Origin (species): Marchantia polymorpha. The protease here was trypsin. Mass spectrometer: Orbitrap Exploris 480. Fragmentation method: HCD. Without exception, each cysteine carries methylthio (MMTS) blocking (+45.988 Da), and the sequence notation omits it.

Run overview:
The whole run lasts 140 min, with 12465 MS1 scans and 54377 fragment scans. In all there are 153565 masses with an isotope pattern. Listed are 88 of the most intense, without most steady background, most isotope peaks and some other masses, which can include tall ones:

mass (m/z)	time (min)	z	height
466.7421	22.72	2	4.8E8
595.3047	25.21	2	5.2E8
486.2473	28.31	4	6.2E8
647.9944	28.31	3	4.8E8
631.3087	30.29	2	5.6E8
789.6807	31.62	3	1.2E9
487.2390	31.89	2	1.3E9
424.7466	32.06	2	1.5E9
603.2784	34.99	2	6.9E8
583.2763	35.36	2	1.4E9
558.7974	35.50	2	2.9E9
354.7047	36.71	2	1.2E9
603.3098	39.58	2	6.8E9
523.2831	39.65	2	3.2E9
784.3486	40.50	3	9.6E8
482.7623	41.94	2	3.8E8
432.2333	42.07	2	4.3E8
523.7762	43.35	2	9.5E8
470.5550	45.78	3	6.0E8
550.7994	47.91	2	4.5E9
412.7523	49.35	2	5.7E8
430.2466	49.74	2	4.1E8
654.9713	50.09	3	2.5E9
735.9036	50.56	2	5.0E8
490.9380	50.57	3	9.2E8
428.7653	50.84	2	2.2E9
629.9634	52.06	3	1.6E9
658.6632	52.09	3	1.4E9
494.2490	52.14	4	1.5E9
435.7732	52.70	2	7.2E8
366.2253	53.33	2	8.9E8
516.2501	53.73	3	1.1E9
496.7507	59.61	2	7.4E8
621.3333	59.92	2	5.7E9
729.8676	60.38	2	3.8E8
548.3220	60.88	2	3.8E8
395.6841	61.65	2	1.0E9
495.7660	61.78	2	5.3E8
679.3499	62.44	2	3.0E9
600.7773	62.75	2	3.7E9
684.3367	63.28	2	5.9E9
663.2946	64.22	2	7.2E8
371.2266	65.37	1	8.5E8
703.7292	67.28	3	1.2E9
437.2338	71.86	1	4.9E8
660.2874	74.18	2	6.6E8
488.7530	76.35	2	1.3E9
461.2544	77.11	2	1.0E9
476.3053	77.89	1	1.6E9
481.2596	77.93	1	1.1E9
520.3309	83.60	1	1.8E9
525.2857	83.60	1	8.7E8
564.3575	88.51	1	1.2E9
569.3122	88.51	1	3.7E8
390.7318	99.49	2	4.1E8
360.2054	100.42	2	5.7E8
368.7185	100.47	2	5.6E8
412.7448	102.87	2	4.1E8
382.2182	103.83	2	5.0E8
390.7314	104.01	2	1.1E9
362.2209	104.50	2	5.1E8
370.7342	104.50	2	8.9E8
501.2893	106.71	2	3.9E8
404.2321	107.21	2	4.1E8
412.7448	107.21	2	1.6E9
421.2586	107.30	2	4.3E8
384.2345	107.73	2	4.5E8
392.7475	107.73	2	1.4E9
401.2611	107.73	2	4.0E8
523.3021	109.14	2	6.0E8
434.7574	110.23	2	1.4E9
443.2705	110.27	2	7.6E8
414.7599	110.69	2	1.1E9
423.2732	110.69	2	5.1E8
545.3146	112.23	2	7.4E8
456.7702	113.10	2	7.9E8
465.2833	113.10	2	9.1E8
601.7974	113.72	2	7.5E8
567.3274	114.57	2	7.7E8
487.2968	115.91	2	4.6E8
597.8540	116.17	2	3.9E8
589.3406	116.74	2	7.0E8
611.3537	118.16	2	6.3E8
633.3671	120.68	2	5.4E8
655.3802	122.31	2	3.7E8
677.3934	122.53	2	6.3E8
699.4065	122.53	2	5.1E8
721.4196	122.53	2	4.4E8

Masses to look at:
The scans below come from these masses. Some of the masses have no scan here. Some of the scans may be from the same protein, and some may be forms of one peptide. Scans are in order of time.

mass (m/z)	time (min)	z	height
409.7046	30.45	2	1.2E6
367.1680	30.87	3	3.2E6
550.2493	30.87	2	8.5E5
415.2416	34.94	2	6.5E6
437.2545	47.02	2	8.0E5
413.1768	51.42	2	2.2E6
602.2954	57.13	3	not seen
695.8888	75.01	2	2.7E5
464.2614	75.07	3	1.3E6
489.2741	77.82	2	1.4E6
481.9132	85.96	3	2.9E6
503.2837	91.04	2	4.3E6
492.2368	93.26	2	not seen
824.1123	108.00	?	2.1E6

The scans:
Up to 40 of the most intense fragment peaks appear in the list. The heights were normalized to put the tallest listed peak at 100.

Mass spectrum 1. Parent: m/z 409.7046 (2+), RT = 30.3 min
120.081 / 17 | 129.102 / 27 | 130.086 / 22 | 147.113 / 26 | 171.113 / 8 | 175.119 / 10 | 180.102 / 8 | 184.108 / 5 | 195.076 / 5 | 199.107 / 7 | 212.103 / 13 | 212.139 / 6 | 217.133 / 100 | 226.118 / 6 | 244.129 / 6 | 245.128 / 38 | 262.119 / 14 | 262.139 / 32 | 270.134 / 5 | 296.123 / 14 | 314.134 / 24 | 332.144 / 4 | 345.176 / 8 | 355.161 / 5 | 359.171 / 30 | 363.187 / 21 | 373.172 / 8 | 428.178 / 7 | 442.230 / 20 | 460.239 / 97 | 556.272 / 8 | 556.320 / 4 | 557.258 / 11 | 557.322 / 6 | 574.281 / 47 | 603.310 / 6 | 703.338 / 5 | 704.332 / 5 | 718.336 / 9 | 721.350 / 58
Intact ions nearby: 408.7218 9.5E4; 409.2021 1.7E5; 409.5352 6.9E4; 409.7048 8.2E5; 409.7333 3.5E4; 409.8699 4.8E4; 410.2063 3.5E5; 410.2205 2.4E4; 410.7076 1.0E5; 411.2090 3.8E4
First choice: PFNPTDK (confident)
Labelled peaks: {"147.113": "y1", "262.139": "y2", "363.187": "y3", "460.239": "y4", "574.281": "y5", "721.350": "y6", "245.128": "b2", "359.171": "b3", "129.102": "y1-H2O", "130.086": "y1-NH3", "244.129": "y2-H2O", "345.176": "y3-H2O", "442.230": "y4-H2O", "556.272": "y5-H2O", "557.258": "y5-NH3", "703.338": "y6-H2O", "217.133": "a2", "171.113": "int PT-CO", "184.108": "int NP-CO", "199.107": "int PT", "212.103": "int NP", "262.119": "int FN", "296.123": "int PTD-H2O", "314.134": "int PTD", "428.178": "int NPTD", "120.081": "immonium F"}

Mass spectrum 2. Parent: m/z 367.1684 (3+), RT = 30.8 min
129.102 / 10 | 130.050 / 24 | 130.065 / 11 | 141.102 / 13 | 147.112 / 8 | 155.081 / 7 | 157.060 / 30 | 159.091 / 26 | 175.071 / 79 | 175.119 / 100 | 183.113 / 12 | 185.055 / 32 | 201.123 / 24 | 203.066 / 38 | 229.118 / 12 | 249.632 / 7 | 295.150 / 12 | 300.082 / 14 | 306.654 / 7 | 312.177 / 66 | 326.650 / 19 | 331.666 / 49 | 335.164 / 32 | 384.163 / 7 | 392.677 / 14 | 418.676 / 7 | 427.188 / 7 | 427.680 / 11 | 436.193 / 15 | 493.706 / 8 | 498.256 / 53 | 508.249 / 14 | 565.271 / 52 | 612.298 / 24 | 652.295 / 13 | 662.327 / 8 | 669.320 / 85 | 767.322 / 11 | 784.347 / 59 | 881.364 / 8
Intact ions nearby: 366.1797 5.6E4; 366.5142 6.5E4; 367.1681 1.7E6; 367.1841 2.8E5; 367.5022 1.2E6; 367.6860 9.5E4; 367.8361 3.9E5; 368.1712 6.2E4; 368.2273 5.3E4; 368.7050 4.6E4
First choice: IDSDGNWHR (confident)
Labelled peaks: {"175.119": "y1", "312.177": "y2", "498.256": "y3", "249.632": "y3 2+", "612.298": "y4", "306.654": "y4 2+", "669.320": "y5", "335.164": "y5 2+", "784.347": "y6", "392.677": "y6 2+", "436.193": "y7 2+", "493.706": "y8 2+", "229.118": "b2", "295.150": "y2-NH3", "652.295": "y5-NH3", "326.650": "y5-NH3 2+", "767.322": "y6-NH3", "384.163": "y6-NH3 2+", "427.188": "y7-H2O 2+", "427.680": "y7-NH3 2+", "201.123": "a2", "175.071": "int DS-CO", "185.055": "int DS-H2O", "203.066": "int DS", "159.091": "immonium W"}

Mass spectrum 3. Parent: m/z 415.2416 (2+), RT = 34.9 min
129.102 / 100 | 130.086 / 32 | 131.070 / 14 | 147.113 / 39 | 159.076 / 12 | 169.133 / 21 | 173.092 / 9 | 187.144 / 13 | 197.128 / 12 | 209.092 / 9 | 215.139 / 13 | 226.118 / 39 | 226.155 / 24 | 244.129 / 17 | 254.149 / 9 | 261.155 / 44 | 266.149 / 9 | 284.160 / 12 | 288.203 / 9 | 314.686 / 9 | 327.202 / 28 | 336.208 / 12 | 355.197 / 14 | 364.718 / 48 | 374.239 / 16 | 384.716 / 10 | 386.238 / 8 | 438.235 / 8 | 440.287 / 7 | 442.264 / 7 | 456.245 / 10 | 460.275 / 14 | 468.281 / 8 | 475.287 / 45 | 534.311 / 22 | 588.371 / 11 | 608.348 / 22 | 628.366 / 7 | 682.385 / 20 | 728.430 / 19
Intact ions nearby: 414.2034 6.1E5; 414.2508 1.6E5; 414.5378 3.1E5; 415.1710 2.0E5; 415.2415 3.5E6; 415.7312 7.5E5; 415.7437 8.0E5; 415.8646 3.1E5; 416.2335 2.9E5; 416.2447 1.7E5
First choice: TGT[-18.0106]LTLNK (fairly confident)
Labelled peaks: {"147.113": "y1", "261.155": "y2", "374.239": "y3", "475.287": "y4", "588.371": "y5", "336.208": "y6 2+", "728.430": "y7", "364.718": "y7 2+", "159.076": "b2", "355.197": "b4", "456.245": "b5", "129.102": "y1-H2O", "130.086": "y1-NH3", "244.129": "y2-NH3", "327.202": "y6-H2O 2+", "438.235": "b5-H2O", "169.133": "int T[-18.0106]L-CO", "187.144": "int LT-CO", "197.128": "int T[-18.0106]L", "215.139": "int LT", "254.149": "int GT[-18.0106]L", "442.264": "int LTLN"}

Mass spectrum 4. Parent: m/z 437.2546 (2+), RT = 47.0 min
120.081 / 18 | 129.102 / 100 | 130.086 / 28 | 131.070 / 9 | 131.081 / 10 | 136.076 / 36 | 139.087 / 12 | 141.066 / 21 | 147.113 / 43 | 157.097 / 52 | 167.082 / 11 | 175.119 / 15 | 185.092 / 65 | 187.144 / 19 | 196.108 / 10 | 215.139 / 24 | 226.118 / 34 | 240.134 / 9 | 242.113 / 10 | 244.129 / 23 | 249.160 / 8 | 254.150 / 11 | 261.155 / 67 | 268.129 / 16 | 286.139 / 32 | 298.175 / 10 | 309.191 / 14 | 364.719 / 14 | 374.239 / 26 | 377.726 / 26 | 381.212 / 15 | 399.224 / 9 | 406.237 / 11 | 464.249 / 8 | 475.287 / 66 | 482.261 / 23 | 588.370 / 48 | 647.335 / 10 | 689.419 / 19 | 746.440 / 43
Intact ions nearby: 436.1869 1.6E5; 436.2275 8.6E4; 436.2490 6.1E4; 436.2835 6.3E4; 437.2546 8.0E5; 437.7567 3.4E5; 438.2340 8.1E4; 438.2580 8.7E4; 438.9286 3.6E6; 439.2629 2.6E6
Compared with scan 3, the neutral mass is about 44.03 Da heavier. Recurring here: scan 3's y1, y2, y3, y4 and y5. Moved by the same mass: scan 3's b4 to 399.224.
First choice: [+26.0157]-TGTLTLNK (fairly confident)
Labelled peaks: {"147.113": "y1", "261.155": "y2", "374.239": "y3", "475.287": "y4", "588.370": "y5", "689.419": "y6", "746.440": "y7", "185.092": "b2", "286.139": "b3", "399.224": "b4", "129.102": "y1-H2O", "130.086": "y1-NH3", "244.129": "y2-NH3", "364.719": "y7-H2O 2+", "167.082": "b2-H2O", "268.129": "b3-H2O", "381.212": "b4-H2O", "482.261": "b5-H2O", "157.097": "a2", "187.144": "int TL-CO", "215.139": "int TL"}

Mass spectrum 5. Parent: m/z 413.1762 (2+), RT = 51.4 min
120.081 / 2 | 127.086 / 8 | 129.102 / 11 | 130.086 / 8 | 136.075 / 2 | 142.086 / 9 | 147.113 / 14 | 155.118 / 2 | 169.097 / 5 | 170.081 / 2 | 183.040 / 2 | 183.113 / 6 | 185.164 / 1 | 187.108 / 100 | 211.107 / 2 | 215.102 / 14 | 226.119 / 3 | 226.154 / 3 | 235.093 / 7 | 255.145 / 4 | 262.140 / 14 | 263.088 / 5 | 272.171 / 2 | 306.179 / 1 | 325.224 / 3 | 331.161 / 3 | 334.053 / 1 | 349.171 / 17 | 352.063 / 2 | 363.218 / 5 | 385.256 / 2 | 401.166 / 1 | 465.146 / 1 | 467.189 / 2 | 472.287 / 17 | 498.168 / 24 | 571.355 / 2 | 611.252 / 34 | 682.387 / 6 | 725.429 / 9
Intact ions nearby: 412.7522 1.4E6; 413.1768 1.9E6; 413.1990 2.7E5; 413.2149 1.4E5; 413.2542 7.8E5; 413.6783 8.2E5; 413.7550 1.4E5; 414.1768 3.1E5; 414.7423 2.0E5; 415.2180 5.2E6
First choice: DVLCSDK (confident)
Labelled peaks: {"147.113": "y1", "262.140": "y2", "349.171": "y3", "498.168": "y4", "611.252": "y5", "215.102": "b2", "129.102": "y1-H2O", "130.086": "y1-NH3", "331.161": "y3-H2O", "187.108": "a2", "235.093": "int LC-CO", "263.088": "int LC", "334.053": "int CSD-H2O", "352.063": "int CSD", "465.146": "int LCSD"}

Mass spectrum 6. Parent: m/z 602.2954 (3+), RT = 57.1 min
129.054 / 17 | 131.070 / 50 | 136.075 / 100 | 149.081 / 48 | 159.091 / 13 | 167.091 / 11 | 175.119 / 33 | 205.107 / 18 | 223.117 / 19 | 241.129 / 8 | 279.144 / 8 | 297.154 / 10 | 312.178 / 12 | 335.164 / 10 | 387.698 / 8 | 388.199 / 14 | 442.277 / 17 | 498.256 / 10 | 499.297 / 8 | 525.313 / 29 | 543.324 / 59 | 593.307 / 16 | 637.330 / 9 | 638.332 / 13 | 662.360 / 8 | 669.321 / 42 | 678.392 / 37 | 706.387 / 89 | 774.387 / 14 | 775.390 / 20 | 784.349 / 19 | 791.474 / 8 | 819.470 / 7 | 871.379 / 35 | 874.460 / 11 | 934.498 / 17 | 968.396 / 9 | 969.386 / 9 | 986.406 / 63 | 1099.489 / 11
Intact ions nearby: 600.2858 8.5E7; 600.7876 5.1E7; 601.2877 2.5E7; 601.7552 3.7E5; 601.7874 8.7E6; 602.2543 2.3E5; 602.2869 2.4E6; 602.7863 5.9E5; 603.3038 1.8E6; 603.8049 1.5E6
Relative to scan 2, this peptide measures about 705.38 Da heavier. The peaks in common include that scan's y1, y2, y3, y5, y5 2+ and y6. Moved by the same mass: scan 2's b2 to 934.498 (b8 here).
First choice: RTAITYIDSDGNWHR (confident)
Labelled peaks: {"175.119": "y1", "312.178": "y2", "498.256": "y3", "669.321": "y5", "335.164": "y5 2+", "784.349": "y6", "871.379": "y7", "986.406": "y8", "1099.489": "y9", "442.277": "b4", "543.324": "b5", "706.387": "b6", "819.470": "b7", "934.498": "b8", "968.396": "y8-H2O", "969.386": "y8-NH3", "241.129": "b2-NH3", "525.313": "b5-H2O", "678.392": "a6", "791.474": "a7", "136.075": "immonium Y", "159.091": "immonium W"}

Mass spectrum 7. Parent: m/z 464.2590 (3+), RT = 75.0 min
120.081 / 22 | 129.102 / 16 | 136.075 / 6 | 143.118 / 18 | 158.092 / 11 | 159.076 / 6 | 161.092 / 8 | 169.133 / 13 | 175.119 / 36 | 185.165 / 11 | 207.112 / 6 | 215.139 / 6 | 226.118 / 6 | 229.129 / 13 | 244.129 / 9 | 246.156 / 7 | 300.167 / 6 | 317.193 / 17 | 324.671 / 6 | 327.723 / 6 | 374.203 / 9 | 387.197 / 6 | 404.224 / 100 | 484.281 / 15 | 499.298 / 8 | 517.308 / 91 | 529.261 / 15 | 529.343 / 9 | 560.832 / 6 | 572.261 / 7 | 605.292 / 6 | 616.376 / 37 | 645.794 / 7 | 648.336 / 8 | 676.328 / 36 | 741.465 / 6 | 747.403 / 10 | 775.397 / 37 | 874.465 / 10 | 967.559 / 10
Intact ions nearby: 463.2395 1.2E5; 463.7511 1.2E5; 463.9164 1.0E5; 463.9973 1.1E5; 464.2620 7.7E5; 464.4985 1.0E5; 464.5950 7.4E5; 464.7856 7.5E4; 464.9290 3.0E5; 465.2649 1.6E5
First choice: GIDKDFVVLSAAR (confident)
Labelled peaks: {"175.119": "y1", "246.156": "y2", "317.193": "y3", "404.224": "y4", "517.308": "y5", "616.376": "y6", "529.261": "b5", "676.328": "b6", "775.397": "b7", "874.465": "b8", "158.092": "y1-NH3", "229.129": "y2-NH3", "300.167": "y3-NH3", "387.197": "y4-NH3", "499.298": "y5-H2O", "143.118": "a2", "648.336": "a6", "747.403": "a7", "159.076": "int SA", "244.129": "int DK", "120.081": "immonium F"}

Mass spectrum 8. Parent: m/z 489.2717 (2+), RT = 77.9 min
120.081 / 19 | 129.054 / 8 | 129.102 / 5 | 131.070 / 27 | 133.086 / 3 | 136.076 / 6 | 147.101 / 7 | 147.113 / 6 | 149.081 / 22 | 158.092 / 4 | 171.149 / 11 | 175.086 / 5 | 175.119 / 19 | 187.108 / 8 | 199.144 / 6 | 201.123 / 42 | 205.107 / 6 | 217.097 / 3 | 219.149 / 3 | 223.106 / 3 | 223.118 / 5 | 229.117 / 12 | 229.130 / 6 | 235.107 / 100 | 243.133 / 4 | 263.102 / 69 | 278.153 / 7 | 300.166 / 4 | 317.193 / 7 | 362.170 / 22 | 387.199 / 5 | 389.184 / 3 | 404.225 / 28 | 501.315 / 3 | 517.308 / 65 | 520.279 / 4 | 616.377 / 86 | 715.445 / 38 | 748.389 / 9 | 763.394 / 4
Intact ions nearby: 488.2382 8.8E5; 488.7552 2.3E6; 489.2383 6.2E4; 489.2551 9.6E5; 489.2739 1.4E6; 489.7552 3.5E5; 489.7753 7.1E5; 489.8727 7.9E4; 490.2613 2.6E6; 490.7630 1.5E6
Compared with scan 7, this peptide measures about 413.23 Da lighter. The peaks in common include scan 7's y1, y3, y4, y5 and y6. Moved by the same mass: scan 7's b6 to 263.102 (b2 here), b7 to 362.170 (b3 here).
First choice: DFVVLSAAR (confident)
Labelled peaks: {"175.119": "y1", "317.193": "y3", "404.225": "y4", "517.308": "y5", "616.377": "y6", "715.445": "y7", "263.102": "b2", "362.170": "b3", "158.092": "y1-NH3", "229.130": "y2-NH3", "300.166": "y3-NH3", "387.199": "y4-NH3", "235.107": "a2", "171.149": "int VV-CO", "199.144": "int VV", "201.123": "int LS", "120.081": "immonium F"}

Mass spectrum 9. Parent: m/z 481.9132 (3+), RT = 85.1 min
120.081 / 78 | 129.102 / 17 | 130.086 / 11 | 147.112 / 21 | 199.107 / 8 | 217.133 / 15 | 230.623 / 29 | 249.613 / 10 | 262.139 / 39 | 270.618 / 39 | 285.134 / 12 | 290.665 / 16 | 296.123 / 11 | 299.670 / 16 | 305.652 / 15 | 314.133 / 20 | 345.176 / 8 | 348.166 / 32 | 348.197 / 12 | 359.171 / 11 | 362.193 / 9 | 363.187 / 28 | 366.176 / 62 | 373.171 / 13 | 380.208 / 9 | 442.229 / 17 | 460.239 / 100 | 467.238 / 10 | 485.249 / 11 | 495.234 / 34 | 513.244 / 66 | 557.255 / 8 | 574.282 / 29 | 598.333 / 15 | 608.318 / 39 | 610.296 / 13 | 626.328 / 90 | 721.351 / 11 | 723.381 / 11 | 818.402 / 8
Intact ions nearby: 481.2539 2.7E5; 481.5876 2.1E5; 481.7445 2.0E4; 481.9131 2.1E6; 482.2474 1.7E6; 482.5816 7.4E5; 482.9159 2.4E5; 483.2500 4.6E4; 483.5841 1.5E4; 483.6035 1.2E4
Relative to scan 1, this peptide measures about 625.32 Da heavier. Recurring here: that scan's y1, y2, y3, y4, y5 and y6.
First choice: EVHFLPFNPTDK (confident)
Labelled peaks: {"147.112": "y1", "262.139": "y2", "363.187": "y3", "460.239": "y4", "230.623": "y4 2+", "574.282": "y5", "721.351": "y6", "818.402": "y7", "366.176": "b3", "513.244": "b4", "626.328": "b5", "723.381": "b6", "362.193": "b6 2+", "129.102": "y1-H2O", "130.086": "y1-NH3", "345.176": "y3-H2O", "442.229": "y4-H2O", "557.255": "y5-NH3", "348.166": "b3-H2O", "495.234": "b4-H2O", "485.249": "a4", "598.333": "a5", "199.107": "int PT", "285.134": "int HF", "296.123": "int PTD-H2O", "314.133": "int PTD", "359.171": "int PFN", "120.081": "immonium F"}

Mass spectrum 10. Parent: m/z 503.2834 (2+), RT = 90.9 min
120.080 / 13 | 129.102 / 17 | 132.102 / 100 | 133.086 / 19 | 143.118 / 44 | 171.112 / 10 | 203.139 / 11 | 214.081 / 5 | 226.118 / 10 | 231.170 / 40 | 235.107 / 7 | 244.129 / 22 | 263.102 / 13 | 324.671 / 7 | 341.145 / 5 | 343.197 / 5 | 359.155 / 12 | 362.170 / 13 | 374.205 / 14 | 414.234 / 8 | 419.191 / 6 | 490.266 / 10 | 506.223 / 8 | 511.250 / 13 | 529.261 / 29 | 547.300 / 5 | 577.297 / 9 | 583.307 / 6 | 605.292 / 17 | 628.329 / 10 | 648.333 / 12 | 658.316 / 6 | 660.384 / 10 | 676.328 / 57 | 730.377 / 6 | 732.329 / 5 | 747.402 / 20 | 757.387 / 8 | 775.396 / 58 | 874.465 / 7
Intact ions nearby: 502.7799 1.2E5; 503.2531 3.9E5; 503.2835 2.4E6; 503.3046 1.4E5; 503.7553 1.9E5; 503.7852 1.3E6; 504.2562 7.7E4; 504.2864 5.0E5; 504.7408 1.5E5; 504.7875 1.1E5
Relative to scan 7, this peptide measures about 385.20 Da lighter. Shared peaks include scan 7's b5, b6, b7 and b8. Shifted by that mass: scan 7's y5 to 132.102 (y1 here), y6 to 231.170 (y2 here).
First choice: GIDKDFVVL (confident)
Labelled peaks: {"132.102": "y1", "231.170": "y2", "171.112": "b2", "414.234": "b4", "529.261": "b5", "676.328": "b6", "775.396": "b7", "874.465": "b8", "511.250": "b5-H2O", "658.316": "b6-H2O", "757.387": "b7-H2O", "143.118": "a2", "648.333": "a6", "747.402": "a7", "235.107": "int DF-CO", "244.129": "int DK", "263.102": "int DF", "359.155": "int DKD", "362.170": "int DFV", "490.266": "int KDFV", "506.223": "int DKDF", "120.080": "immonium F"}

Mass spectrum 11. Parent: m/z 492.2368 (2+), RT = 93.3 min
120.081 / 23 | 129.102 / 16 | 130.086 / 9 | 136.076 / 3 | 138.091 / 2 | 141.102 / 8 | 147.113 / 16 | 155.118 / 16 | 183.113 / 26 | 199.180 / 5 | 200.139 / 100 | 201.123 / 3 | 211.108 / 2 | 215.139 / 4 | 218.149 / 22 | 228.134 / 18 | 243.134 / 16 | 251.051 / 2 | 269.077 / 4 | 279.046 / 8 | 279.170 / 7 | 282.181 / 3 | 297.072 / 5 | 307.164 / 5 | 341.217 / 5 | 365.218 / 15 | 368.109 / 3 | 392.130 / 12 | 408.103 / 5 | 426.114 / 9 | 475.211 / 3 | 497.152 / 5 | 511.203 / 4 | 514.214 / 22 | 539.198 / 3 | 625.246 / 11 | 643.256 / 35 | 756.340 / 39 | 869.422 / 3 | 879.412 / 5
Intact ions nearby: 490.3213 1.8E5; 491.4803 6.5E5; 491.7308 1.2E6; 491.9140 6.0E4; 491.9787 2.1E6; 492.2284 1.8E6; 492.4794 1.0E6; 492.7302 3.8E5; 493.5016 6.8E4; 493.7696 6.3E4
First choice: NLIECFAK (tentative); NIIECFAK (tentative)
The sequence fits with Ile and with Leu.
Labelled peaks for the first candidate: {"147.113": "y1", "218.149": "y2", "365.218": "y3", "514.214": "y4", "643.256": "y5", "756.340": "y6", "869.422": "y7", "228.134": "b2", "341.217": "b3", "129.102": "y1-H2O", "130.086": "y1-NH3", "201.123": "y2-NH3", "625.246": "y5-H2O", "211.108": "b2-NH3", "200.139": "a2", "215.139": "int IE-CO", "243.134": "int IE", "251.051": "int EC-CO", "269.077": "int CF-CO", "279.046": "int EC", "297.072": "int CF", "368.109": "int CFA", "392.130": "int IEC", "408.103": "int ECF-H2O", "426.114": "int ECF", "497.152": "int ECFA", "539.198": "int IECF", "120.081": "immonium F"}

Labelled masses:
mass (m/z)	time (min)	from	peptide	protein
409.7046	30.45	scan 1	PFNPTDK	Plasma membrane ATPase (A0AAF6B024)
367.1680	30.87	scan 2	IDSDGNWHR	Plasma membrane ATPase (A0AAF6B024)
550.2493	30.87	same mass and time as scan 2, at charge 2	IDSDGNWHR	Plasma membrane ATPase (A0AAF6B024)
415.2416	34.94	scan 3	TGT[-18.0106]LTLNK	Plasma membrane ATPase (A0AAF6B024)
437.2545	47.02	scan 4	[+26.0157]-TGTLTLNK	Plasma membrane ATPase (A0AAF6B024)
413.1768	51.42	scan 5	DVLCSDK	Plasma membrane ATPase (A0AAF6B024)
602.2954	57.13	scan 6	RTAITYIDSDGNWHR	Plasma membrane ATPase (A0AAF6B024)
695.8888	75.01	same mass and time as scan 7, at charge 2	GIDKDFVVLSAAR	Plasma membrane ATPase (A0AAF6B024)
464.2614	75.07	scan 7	GIDKDFVVLSAAR	Plasma membrane ATPase (A0AAF6B024)
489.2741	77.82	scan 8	DFVVLSAAR	Plasma membrane ATPase (A0AAF6B024)
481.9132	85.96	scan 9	EVHFLPFNPTDK	Plasma membrane ATPase (A0AAF6B024)
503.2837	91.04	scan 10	GIDKDFVVL	Plasma membrane ATPase (A0AAF6B024)
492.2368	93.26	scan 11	NLIECFAK (I or L uncertain)	Plasma membrane ATPase (A0AAF6B024)
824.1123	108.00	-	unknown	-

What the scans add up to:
- Scans 1, 2, 3, 4, 5, 6, 7, 8, 9, 10 and 11: 10 peptides of Plasma membrane ATPase (Mp_3g12390, A0AAF6B024). These scans cover residues 328-342, 348-368 and 398-424 of its 952 residues.